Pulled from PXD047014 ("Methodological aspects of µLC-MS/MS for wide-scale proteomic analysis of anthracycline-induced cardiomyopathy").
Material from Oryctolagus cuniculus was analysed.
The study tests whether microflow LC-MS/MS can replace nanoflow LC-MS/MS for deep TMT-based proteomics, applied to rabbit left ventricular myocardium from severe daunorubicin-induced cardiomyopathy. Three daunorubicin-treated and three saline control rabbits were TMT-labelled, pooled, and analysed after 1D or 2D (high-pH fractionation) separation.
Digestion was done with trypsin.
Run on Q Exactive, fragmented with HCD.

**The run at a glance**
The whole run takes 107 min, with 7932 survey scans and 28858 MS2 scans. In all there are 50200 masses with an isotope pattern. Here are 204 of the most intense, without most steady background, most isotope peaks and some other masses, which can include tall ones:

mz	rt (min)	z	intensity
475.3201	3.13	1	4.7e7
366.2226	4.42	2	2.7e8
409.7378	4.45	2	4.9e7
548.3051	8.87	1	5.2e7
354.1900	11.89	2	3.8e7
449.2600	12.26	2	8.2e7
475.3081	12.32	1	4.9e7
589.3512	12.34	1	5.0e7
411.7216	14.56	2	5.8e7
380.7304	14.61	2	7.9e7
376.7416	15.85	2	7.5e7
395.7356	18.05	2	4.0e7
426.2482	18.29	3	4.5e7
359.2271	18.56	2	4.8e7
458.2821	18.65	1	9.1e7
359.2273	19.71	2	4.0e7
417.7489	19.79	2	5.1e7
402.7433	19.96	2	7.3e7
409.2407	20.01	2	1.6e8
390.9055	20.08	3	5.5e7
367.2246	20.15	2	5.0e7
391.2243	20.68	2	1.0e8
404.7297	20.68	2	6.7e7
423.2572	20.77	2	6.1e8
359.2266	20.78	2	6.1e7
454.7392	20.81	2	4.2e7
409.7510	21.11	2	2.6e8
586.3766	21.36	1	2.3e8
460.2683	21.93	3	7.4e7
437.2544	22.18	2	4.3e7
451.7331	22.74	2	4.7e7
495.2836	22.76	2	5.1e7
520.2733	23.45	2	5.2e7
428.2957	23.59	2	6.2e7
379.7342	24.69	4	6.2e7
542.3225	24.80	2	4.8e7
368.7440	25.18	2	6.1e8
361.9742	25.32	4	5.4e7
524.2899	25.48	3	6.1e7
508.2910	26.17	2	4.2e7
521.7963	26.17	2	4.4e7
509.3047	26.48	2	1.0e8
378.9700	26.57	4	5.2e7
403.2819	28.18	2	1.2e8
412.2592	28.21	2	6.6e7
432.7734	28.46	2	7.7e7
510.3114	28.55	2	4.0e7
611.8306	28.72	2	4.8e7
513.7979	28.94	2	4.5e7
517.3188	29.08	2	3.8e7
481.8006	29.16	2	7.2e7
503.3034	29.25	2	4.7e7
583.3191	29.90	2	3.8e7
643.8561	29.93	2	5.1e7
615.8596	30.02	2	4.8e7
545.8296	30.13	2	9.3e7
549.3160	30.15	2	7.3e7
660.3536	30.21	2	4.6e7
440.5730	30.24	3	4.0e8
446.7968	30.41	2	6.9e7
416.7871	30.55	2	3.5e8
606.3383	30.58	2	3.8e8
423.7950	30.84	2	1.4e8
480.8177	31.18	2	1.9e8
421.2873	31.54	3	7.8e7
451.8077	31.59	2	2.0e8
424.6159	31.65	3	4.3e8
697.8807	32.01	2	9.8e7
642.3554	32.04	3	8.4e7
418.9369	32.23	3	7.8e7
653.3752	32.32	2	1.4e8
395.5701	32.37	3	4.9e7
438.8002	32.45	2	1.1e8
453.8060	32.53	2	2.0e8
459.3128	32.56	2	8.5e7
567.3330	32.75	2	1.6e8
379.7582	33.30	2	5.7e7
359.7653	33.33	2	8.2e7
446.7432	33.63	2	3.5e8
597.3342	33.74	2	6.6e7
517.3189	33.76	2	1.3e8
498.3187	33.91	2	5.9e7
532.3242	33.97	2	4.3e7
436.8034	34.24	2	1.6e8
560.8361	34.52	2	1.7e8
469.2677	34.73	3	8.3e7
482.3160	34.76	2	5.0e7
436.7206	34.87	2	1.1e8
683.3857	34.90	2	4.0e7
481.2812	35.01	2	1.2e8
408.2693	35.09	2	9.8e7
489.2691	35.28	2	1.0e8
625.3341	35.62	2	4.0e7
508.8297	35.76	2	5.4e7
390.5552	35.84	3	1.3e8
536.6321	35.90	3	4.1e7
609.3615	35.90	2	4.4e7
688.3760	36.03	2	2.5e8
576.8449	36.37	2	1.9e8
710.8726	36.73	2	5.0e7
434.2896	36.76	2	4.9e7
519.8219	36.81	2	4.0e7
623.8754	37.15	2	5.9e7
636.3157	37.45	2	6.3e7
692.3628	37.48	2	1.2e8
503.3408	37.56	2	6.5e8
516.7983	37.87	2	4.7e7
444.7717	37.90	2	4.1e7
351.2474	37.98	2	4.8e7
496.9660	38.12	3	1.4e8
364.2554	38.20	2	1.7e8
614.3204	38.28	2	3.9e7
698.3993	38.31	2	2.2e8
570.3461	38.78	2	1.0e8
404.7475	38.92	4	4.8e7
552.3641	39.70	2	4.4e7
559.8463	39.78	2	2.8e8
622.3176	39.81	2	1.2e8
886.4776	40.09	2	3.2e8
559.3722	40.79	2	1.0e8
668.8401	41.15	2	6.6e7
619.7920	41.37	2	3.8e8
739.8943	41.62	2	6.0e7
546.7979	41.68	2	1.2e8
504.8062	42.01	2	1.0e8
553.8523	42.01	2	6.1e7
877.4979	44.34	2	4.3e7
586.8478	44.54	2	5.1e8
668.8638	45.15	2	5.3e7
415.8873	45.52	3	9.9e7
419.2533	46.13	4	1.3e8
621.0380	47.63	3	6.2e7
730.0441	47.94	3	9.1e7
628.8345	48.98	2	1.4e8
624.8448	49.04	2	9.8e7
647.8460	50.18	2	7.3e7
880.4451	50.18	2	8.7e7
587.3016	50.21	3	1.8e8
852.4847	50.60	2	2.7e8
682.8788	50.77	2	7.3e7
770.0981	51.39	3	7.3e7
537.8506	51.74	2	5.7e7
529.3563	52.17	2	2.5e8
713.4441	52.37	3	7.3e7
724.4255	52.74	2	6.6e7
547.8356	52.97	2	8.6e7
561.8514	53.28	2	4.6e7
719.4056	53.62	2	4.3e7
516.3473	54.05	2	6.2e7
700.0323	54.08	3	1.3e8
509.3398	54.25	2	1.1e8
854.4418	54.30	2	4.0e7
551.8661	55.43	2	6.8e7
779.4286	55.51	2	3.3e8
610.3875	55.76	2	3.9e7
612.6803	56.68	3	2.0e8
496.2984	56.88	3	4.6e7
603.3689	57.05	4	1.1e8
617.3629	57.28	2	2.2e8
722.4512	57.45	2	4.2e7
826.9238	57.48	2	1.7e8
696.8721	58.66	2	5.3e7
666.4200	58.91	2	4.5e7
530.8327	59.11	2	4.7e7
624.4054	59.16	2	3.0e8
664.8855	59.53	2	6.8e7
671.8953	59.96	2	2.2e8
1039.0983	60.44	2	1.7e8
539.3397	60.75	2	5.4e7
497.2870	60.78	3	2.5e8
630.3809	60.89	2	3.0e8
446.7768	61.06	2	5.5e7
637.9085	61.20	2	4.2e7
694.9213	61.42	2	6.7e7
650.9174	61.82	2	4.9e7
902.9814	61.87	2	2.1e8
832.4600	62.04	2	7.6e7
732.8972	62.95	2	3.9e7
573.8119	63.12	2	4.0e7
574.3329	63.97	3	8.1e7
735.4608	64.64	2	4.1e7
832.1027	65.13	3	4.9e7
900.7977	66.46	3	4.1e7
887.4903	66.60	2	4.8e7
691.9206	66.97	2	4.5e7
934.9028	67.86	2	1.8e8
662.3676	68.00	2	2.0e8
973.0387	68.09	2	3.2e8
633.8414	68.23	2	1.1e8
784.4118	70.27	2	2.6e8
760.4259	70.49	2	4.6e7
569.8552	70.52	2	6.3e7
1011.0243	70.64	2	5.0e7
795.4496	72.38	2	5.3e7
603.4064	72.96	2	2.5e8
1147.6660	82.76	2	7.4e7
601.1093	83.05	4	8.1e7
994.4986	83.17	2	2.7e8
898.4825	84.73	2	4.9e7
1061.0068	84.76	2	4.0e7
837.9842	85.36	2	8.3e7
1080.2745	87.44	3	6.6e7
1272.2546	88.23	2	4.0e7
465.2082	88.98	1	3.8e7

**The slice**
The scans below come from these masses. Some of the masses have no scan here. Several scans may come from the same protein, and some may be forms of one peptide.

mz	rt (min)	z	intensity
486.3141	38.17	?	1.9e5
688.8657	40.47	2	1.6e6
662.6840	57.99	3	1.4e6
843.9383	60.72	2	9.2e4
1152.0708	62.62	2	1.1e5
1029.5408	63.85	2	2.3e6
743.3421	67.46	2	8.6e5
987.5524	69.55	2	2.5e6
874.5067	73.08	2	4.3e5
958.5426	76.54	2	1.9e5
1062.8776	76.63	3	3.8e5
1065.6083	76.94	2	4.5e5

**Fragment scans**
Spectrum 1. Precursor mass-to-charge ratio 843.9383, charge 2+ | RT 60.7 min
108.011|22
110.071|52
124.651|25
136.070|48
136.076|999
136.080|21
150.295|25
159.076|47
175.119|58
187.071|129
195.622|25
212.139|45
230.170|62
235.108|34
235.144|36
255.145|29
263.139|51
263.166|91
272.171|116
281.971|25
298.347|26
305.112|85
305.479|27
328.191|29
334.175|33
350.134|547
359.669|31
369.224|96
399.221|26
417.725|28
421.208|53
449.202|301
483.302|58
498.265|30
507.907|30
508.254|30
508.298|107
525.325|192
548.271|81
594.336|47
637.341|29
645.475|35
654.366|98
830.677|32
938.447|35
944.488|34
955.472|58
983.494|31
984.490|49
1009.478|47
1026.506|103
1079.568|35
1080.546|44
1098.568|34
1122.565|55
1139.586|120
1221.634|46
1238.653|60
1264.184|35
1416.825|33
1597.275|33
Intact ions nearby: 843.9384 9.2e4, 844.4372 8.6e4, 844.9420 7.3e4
Assignments:
Imm-Y: 136.076
a2: 159.076
y1: 175.119
b2: 187.071
int. AY: 235.108
int. YV-CO: 235.144
y2-NH3: 255.145
int. YV: 263.139
y2: 272.171
int. AYV: 334.175
b3: 350.134
a4: 421.208
b4: 449.202
y4-NH3: 508.298
y4: 525.325
b5: 548.271
y5-NH3: 637.341
y5: 654.366
y7-NH3: 938.447
y7: 955.472
y8-NH3: 1009.478
y8: 1026.506
y9-NH3: 1122.565
y9: 1139.586
y10-NH3: 1221.634
y10: 1238.653
Best match: DAYVVLAWDEPRPR
How sure: 99%
Close rivals: none found
From: Myomesin-3 (MYOM3, G1SRL1)

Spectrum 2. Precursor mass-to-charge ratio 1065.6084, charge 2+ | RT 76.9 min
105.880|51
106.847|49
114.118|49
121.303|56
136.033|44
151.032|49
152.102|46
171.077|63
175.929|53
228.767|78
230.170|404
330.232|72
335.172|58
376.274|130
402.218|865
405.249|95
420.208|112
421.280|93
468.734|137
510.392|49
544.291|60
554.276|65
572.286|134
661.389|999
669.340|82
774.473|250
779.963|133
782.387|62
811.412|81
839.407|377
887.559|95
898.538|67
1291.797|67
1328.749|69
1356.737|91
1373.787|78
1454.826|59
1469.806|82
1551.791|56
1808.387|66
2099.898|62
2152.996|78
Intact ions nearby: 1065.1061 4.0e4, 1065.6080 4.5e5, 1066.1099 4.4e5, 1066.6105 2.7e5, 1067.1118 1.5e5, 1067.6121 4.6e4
Assignments:
int. P(+15.99)G: 171.077
whole tag: 230.170
y1: 376.274
b2: 402.218
int. PPPI: 405.249
int. PPII: 421.280
a4: 544.291
b4-H2O: 554.276
b4: 572.286
y4: 661.389
b5: 669.340
y5: 774.473
y13++: 779.963
b6: 782.387
a7: 811.412
b7: 839.407
y6: 887.559
y10: 1291.797
b12: 1356.737
b13: 1469.806
Best match: (+229.16)-GDP(+15.99)GPP(+15.99)GPPPIILPGMK(+229.16)
How sure: 75%
Close rivals: none found
From: Collagen type IV alpha 2 chain (COL4A2, A0A5F9DRG5), if the peptide is right

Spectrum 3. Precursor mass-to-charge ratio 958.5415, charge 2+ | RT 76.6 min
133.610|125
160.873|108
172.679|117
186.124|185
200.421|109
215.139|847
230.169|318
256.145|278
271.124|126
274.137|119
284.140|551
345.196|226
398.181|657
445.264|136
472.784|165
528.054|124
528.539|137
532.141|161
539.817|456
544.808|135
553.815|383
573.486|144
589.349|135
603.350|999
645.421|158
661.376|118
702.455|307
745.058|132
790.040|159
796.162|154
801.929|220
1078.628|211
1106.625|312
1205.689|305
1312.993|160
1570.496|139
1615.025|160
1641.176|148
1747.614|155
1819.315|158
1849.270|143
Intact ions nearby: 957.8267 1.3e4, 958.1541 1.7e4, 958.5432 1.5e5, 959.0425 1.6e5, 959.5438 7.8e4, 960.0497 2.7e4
Assignments:
y2: 215.139
whole tag: 230.169
b1: 345.196
int. PWN: 398.181
b6-H2O++: 544.808
b6++: 553.815
b7++: 603.350
b2: 702.455
b10++: 801.929
a6: 1078.628
b6: 1106.625
b7: 1205.689
Best match: (+229.16)-DK(+229.16)PGSYVPWNVPV
How sure: 99%
Close rivals: none found
From: Aldehyde oxidase 1 (AOX1, P80456)

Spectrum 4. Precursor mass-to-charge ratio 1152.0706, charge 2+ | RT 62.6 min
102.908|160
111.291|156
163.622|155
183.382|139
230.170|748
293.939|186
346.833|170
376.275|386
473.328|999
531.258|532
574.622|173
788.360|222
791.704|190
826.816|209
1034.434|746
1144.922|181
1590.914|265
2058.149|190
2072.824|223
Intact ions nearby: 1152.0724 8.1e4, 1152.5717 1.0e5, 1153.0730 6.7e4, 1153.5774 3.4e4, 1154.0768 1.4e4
Assignments:
whole tag: 230.170
y1: 376.275
y2: 473.328
b3: 531.258
b5: 788.360
b7: 1034.434
Best match: (+229.16)-GEDQEMDVYASTQFPK(+229.16)
How sure: 90%
Close rivals: none found
From: Aldehyde oxidase 1 (AOX1, P80456)

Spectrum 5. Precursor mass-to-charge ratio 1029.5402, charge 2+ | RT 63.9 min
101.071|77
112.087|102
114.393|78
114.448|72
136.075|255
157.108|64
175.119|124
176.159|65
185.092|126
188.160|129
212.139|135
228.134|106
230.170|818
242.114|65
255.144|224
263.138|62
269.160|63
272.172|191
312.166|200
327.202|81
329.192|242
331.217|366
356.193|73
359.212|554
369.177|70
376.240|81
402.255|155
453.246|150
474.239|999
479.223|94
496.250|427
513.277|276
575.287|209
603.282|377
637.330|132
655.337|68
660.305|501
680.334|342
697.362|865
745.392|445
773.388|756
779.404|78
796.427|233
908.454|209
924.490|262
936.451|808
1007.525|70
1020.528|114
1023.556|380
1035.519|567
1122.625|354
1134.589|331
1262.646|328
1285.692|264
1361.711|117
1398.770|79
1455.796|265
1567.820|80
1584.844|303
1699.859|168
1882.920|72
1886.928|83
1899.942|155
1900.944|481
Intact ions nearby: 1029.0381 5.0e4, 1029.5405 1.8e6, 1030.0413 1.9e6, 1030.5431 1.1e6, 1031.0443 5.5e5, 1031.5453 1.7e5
Assignments:
Imm-Q: 101.071
Imm-R-NH3: 112.087
Imm-Y: 136.075
y1-H2O: 157.108
y1: 175.119
int. PS: 185.092
int. VQ: 228.134
whole tag: 230.170
int. PSG: 242.114
y2-NH3: 255.144
int. YV: 263.138
y2: 272.172
y3-NH3: 312.166
int. VVQ: 327.202
y3: 329.192
a1: 331.217
b1: 359.212
int. PSPS: 369.177
b2: 474.239
y5-NH3: 496.250
y5: 513.277
a3: 575.287
b3: 603.282
b4: 660.305
y7-NH3: 680.334
y7: 697.362
a5: 745.392
b5: 773.388
y8-NH3: 779.404
y8: 796.427
a6: 908.454
y9: 924.490
b6: 936.451
a7: 1007.525
prec-H2O++: 1020.528
y10: 1023.556
b7: 1035.519
y11: 1122.625
b8: 1134.589
b9: 1262.646
y12: 1285.692
b10: 1361.711
y13: 1398.770
y14: 1455.796
y15-NH3: 1567.820
y15: 1584.844
y16: 1699.859
Best match: (+229.16)-EDEGLYVVQVPSPSGPR
How sure: 99%
Close rivals: none found
From: Myomesin-3 (MYOM3, G1SRL1)

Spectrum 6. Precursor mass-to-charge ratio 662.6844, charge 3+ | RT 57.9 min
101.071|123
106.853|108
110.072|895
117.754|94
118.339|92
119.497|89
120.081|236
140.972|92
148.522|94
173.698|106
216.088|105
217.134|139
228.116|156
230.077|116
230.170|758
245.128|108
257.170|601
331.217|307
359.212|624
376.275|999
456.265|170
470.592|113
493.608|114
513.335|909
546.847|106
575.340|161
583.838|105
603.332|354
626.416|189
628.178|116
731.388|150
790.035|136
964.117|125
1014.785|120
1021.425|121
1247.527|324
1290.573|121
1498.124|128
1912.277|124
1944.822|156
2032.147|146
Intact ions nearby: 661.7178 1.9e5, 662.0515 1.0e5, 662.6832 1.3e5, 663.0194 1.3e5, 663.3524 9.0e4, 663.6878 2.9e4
Assignments:
Imm-Q: 101.071
Imm-H: 110.072
Imm-F: 120.081
int. PF-CO: 217.134
int. DN: 230.077
whole tag: 230.170
int. PF: 245.128
y2++: 257.170
a1: 331.217
b1: 359.212
y1: 376.275
b2: 456.265
y2: 513.335
a3: 575.340
b3: 603.332
y3: 626.416
b4: 731.388
b9: 1247.527
Best match: (+229.16)-EPFQGDDNDLLHK(+229.16)
How sure: 99%
Close rivals: none found
From: LIM and calponin homology domains 1 (LIMCH1, G1T9Q0)

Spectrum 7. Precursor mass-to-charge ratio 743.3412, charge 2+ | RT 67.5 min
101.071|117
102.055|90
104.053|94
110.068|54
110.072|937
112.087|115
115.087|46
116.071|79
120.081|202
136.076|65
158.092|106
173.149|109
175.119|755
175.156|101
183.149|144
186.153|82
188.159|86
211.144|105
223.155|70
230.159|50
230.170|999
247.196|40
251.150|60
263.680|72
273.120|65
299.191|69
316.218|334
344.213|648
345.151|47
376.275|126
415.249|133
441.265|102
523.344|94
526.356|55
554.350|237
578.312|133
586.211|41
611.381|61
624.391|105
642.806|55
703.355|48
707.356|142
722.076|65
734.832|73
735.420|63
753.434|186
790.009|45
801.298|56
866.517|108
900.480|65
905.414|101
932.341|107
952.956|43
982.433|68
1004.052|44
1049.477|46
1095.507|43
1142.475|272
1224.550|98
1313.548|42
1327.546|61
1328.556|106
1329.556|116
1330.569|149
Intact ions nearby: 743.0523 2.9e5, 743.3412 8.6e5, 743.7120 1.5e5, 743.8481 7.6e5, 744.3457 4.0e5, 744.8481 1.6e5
Assignments:
Imm-Q: 101.071
Imm-M: 104.053
Imm-R-NH3: 112.087
Imm-F: 120.081
y1-NH3: 158.092
y1: 175.119
whole tag: 230.170
y2-NH3: 273.120
a1: 316.218
b1: 344.213
b2: 441.265
a3: 526.356
b3: 554.350
y4: 586.211
prec-NH3++: 734.832
y6: 801.298
b6: 900.480
y7: 932.341
b7: 1049.477
y9: 1142.475
Best match: (+229.16)-NPIMSQC(+45.99)FDR
How sure: 90%
Close rivals: none found
From: Myosin IC (MYO1C, A0A5F9DIY4)

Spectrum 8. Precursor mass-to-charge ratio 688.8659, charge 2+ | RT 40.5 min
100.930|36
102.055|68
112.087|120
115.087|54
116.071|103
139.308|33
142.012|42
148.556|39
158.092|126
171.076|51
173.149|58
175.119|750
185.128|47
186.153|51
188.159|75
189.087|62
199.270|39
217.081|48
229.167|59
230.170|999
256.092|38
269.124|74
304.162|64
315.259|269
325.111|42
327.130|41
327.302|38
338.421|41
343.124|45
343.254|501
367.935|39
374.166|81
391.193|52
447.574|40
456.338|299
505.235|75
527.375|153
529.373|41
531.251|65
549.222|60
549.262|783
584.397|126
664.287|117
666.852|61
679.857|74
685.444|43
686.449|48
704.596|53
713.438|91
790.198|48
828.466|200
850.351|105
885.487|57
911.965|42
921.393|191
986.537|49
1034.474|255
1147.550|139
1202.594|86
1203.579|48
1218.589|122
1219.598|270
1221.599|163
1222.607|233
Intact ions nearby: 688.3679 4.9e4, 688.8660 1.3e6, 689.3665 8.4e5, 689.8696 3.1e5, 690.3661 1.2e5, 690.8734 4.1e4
Assignments:
Imm-E: 102.055
Imm-R-NH3: 112.087
y1-NH3: 158.092
int. TS-H2O: 171.076
y1: 175.119
int. LA: 185.128
int. TS: 189.087
int. SE: 217.081
whole tag: 230.170
y2: 304.162
a1: 315.259
b1: 343.254
y3-NH3: 374.166
y3: 391.193
b2: 456.338
b3: 527.375
y5-H2O: 531.251
y5: 549.262
b4: 584.397
y6: 664.287
prec-H2O++: 679.857
a5: 685.444
b5: 713.438
b6: 828.466
y8: 850.351
b7: 885.487
y9: 921.393
b8: 986.537
y10: 1034.474
Best match: (+229.16)-LLAGEDGTSER
How sure: 99%
Close rivals: none found
From: LIM and calponin homology domains 1 (LIMCH1, G1T9Q0)

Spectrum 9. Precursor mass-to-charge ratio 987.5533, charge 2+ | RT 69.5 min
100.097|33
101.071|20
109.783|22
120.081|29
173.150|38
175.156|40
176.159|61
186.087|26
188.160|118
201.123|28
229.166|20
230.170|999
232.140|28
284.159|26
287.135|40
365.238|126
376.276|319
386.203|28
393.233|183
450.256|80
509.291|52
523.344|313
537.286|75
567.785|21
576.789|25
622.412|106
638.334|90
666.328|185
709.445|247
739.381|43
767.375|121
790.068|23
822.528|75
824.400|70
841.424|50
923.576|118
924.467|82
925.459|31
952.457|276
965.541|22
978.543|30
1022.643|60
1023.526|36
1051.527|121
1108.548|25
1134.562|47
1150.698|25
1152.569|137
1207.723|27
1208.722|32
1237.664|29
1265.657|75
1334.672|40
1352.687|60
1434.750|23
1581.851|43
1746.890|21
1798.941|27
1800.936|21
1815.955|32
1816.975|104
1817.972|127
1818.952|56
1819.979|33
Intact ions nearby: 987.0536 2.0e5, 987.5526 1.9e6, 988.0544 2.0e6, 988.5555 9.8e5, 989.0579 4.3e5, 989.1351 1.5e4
Assignments:
Imm-Q: 101.071
Imm-F: 120.081
int. GQ: 186.087
int. VT: 201.123
whole tag: 230.170
int. TGQ: 287.135
a1: 365.238
y1: 376.276
int. TGQV: 386.203
b1: 393.233
b2: 450.256
a3: 509.291
y2: 523.344
b3: 537.286
y3: 622.412
a4: 638.334
b4: 666.328
y4: 709.445
a5: 739.381
b5: 767.375
y5: 822.528
b6: 824.400
y6: 923.576
a7: 924.467
b7: 952.457
prec-H2O++: 978.543
y7: 1022.643
a8: 1023.526
b8: 1051.527
b9-H2O: 1134.562
y8: 1150.698
b9: 1152.569
y9: 1207.723
y9 isotope: 1208.722
a10: 1237.664
b10: 1265.657
b11-H2O: 1334.672
b11: 1352.687
Best match: (+229.16)-YGSETGQVTISVFK(+229.16)
How sure: 99%
Close rivals: none found
From: Myomesin-3 (MYOM3, G1SRL1)

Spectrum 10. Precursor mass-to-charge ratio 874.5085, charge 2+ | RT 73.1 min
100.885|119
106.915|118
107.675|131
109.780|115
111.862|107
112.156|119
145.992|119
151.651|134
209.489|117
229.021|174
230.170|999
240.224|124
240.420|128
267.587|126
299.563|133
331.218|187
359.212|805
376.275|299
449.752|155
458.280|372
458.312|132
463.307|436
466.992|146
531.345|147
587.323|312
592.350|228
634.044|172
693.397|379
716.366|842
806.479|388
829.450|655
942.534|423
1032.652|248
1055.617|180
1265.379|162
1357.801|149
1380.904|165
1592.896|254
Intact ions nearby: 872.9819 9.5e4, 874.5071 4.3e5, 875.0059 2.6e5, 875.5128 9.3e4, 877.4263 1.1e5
Assignments:
whole tag: 230.170
a1: 331.218
b1: 359.212
y1: 376.275
b2: 458.280
y2: 463.307
b3: 587.323
y3: 592.350
y4: 693.397
b4: 716.366
y5: 806.479
b5: 829.450
b6: 942.534
y7: 1032.652
b7: 1055.617
Best match: (+229.16)-EVEELILTESK(+229.16)
How sure: 99%
Close rivals: none found
From: Apoptosis inhibitor 5 (API5, A0A5F9CD14)

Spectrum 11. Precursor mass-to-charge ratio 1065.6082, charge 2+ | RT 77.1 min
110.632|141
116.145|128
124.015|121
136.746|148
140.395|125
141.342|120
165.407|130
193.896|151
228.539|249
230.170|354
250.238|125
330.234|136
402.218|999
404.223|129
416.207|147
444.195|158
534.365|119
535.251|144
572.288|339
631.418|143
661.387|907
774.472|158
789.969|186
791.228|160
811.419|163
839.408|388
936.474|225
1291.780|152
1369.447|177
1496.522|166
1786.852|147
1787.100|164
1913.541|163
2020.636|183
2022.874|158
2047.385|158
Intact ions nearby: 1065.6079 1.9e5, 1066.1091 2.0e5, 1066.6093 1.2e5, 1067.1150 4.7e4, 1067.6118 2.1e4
Assignments:
whole tag: 230.170
b2: 402.218
int. PPIIL: 534.365
int. P(+15.99)GPP(+15.99)GP: 535.251
b4: 572.288
int. PPPIIL: 631.418
y4: 661.387
y5: 774.472
a7: 811.419
b7: 839.408
Best match: (+229.16)-GDP(+15.99)GPP(+15.99)GPPPIILPGMK(+229.16)
How sure: 35%
Close rivals: none found
From: Collagen type IV alpha 2 chain (COL4A2, A0A5F9DRG5), if the peptide is right

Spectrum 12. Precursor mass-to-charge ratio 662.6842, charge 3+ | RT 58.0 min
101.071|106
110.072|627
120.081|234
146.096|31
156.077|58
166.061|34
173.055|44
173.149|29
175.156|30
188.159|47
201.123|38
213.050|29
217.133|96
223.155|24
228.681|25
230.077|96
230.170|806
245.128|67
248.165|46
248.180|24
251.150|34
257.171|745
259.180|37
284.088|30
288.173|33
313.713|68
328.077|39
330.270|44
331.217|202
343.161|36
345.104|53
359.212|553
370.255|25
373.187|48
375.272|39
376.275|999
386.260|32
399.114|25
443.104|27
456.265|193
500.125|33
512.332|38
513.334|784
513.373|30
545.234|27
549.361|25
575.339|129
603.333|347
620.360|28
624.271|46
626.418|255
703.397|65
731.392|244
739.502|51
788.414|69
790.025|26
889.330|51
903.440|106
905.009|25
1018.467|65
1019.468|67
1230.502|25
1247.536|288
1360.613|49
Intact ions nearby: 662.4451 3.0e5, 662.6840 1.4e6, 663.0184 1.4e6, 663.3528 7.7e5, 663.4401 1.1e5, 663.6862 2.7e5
The same precursor as scan 6 and at about the same time. Shared peaks include scan 6's b2, b3, b4, b9, y1, y2, y2++ and y3.
Assignments:
Imm-Q: 101.071
Imm-H: 110.072
Imm-F: 120.081
int. GD: 173.055
int. PF-CO: 217.133
int. LH-CO: 223.155
int. DN: 230.077
whole tag: 230.170
int. PF: 245.128
int. LH: 251.150
y2++: 257.171
y3++: 313.713
a1: 331.217
int. NDL: 343.161
int. DDN: 345.104
b1: 359.212
y4++: 370.255
int. PFQ: 373.187
y1: 376.275
b2: 456.265
y2: 513.334
int. PFQGD: 545.234
a3: 575.339
b3: 603.333
y3: 626.418
a4: 703.397
b4: 731.392
y4: 739.502
b5: 788.414
b6: 903.440
b7: 1018.467
b7 isotope: 1019.468
b9-NH3: 1230.502
b9: 1247.536
b10: 1360.613
Best match: (+229.16)-EPFQGDDNDLLHK(+229.16)
How sure: 99%
Close rivals: none found
From: LIM and calponin homology domains 1 (LIMCH1, G1T9Q0)

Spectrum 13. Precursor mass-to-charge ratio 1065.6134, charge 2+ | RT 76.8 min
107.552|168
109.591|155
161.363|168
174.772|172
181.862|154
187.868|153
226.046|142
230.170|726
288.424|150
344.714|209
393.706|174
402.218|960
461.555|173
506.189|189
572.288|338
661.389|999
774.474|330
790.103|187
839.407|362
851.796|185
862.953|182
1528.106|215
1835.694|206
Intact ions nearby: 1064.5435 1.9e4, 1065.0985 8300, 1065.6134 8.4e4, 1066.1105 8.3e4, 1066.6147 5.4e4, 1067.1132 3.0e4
Assignments:
whole tag: 230.170
b2: 402.218
b4: 572.288
y4: 661.389
y5: 774.474
b7: 839.407
Best match: (+229.16)-GDP(+15.99)GPP(+15.99)GPPPIILPGMK(+229.16)
How sure: 35%
Close rivals: none found
From: Collagen type IV alpha 2 chain (COL4A2, A0A5F9DRG5), if the peptide is right

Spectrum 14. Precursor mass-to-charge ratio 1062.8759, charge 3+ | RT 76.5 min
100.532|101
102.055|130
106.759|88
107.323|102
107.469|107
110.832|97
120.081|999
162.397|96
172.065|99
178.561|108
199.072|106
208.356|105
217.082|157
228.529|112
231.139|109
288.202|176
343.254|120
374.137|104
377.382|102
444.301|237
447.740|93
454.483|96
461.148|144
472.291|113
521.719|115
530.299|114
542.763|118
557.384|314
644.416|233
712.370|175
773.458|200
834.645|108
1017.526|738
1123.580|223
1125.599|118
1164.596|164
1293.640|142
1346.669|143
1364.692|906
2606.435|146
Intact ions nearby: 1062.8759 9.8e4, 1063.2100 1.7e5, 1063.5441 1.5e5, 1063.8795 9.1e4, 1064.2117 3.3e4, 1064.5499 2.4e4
Assignments:
Imm-E: 102.055
Imm-F: 120.081
int. SE-H2O: 199.072
int. SE: 217.082
y2: 288.202
b1: 343.254
b2: 444.301
int. SEED: 461.148
b3: 557.384
b4: 644.416
y6: 712.370
b5: 773.458
b7: 1017.526
y10: 1123.580
b8: 1164.596
b9: 1293.640
y13-H2O: 1346.669
y13: 1364.692
Best match: (+229.16)-ITISEEDFEDTVTIPGSPTNVHASEIR
How sure: 90%
Close rivals: none found
From: Myomesin-3 (MYOM3, G1SRL1)

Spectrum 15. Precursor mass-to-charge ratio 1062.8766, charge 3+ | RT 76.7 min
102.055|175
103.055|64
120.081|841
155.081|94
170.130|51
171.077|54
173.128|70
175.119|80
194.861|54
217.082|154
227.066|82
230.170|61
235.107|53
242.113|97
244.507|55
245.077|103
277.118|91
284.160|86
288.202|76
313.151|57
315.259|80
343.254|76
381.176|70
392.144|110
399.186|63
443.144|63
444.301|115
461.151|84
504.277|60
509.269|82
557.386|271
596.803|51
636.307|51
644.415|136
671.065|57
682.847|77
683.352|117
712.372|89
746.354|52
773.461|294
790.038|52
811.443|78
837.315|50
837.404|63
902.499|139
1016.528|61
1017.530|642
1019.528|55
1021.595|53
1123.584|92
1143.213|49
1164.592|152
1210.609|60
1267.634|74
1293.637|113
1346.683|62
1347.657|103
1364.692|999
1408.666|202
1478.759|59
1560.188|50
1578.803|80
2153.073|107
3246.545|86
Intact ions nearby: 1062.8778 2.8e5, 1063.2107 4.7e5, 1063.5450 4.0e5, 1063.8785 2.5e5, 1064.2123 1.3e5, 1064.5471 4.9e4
Same precursor as scan 14 and at about the same time. Shared peaks include scan 14's b5, b7, b8, b9, y2, y6, y10 and y13.
Assignments:
Imm-E: 102.055
Imm-F: 120.081
int. PG: 155.081
y1: 175.119
int. SE: 217.082
int. ED-H2O: 227.066
whole tag: 230.170
int. PGS: 242.113
int. ED: 245.077
int. FE: 277.118
y2: 288.202
int. PTN: 313.151
a1: 315.259
b1: 343.254
int. EDF: 392.144
b2: 444.301
int. SEED: 461.151
y4: 504.277
b3: 557.386
y11-H2O++: 596.803
b4: 644.415
y13++: 682.847
y13++ isotope: 683.352
y6: 712.372
b5: 773.461
y7: 811.443
b6: 902.499
b7: 1017.530
y10: 1123.584
b8: 1164.592
y11: 1210.609
y12: 1267.634
b9: 1293.637
y13-H2O: 1346.683
y13-NH3: 1347.657
y13: 1364.692
b10: 1408.666
y15: 1578.803
Best match: (+229.16)-ITISEEDFEDTVTIPGSPTNVHASEIR
How sure: 99%
Close rivals: none found
From: Myomesin-3 (MYOM3, G1SRL1)

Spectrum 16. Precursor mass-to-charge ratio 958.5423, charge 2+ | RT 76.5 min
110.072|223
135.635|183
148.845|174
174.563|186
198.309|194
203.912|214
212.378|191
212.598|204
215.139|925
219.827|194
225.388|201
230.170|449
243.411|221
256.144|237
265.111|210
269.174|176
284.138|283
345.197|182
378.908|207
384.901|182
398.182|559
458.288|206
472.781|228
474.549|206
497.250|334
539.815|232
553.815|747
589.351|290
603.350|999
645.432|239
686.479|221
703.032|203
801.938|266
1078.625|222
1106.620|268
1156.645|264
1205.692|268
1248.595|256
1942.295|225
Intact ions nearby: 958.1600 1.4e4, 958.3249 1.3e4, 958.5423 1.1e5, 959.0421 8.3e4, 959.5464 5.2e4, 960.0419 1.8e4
The same precursor as scan 3 and at about the same time. Shared peaks include scan 3's b1, b6, b6++, b7, b7++, b10++ and y2.
Assignments:
y2: 215.139
whole tag: 230.170
b1: 345.197
int. PWN: 398.182
int. VPWN: 497.250
b6++: 553.815
b7++: 603.350
b10++: 801.938
a6: 1078.625
b6: 1106.620
b7: 1205.692
Best match: (+229.16)-DK(+229.16)PGSYVPWNVPV
How sure: 90%
Close rivals: none found
From: Aldehyde oxidase 1 (AOX1, P80456)

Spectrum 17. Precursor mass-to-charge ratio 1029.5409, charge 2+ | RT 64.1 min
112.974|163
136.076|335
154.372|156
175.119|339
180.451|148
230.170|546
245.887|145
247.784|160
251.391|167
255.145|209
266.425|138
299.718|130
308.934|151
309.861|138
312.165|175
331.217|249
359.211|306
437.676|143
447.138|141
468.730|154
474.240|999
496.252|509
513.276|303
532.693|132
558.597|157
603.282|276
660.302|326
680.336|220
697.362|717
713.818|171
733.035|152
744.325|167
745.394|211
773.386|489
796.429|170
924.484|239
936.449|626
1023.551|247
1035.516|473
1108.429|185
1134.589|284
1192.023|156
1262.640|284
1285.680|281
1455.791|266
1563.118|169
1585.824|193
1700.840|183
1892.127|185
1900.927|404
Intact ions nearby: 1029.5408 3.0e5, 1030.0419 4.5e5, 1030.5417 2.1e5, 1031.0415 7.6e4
The same precursor as scan 5 and at about the same time. Recurring here: that scan's y1, y5, y7, y8, y9, y10, y12 and y14.
Assignments:
Imm-Y: 136.076
y1: 175.119
whole tag: 230.170
y2-NH3: 255.145
y3-NH3: 312.165
a1: 331.217
b1: 359.211
b2: 474.240
y5-NH3: 496.252
y5: 513.276
b3: 603.282
b4: 660.302
y7-NH3: 680.336
y7: 697.362
a5: 745.394
b5: 773.386
y8: 796.429
y9: 924.484
b6: 936.449
y10: 1023.551
b7: 1035.516
b8: 1134.589
b9: 1262.640
y12: 1285.680
y14: 1455.791
Best match: (+229.16)-EDEGLYVVQVPSPSGPR
How sure: 99%
Close rivals: none found
From: Myomesin-3 (MYOM3, G1SRL1)

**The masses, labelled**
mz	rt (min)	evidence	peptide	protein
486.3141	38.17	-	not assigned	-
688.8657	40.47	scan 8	(+229.16)-LLAGEDGTSER	LIMCH1
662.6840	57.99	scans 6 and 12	(+229.16)-EPFQGDDNDLLHK(+229.16)	LIMCH1
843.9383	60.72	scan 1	DAYVVLAWDEPRPR	MYOM3
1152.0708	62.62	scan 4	(+229.16)-GEDQEMDVYASTQFPK(+229.16)	AOX1
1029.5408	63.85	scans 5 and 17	(+229.16)-EDEGLYVVQVPSPSGPR	MYOM3
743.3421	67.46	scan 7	(+229.16)-NPIMSQC(+45.99)FDR	MYO1C
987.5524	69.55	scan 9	(+229.16)-YGSETGQVTISVFK(+229.16)	MYOM3
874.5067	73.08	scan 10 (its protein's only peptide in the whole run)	(+229.16)-EVEELILTESK(+229.16)	API5 (rests on one peptide)
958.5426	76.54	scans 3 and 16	(+229.16)-DK(+229.16)PGSYVPWNVPV	AOX1
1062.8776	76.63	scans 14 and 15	(+229.16)-ITISEEDFEDTVTIPGSPTNVHASEIR	MYOM3
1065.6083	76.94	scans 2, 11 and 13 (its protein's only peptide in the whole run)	(+229.16)-GDP(+15.99)GPP(+15.99)GPPPIILPGMK(+229.16) (uncertain)	COL4A2, if the peptide is right (rests on one peptide)

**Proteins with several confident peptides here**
- Scans 1, 5, 9, 14, 15 and 17: 4 peptides of Myomesin-3 (MYOM3, G1SRL1). These scans cover residues 339-355, 488-528 and 1400-1413 of its 1424 residues.
- Scans 3, 4 and 16: 2 peptides of Aldehyde oxidase 1 (AOX1, P80456). These scans cover residues 760-775 and 1322-1334 of its 1334 residues.
- Scans 6, 8 and 12: 2 peptides of LIM and calponin homology domains 1 (LIMCH1, G1T9Q0). These scans cover residues 938-948 and 1411-1423 of its 1622 residues.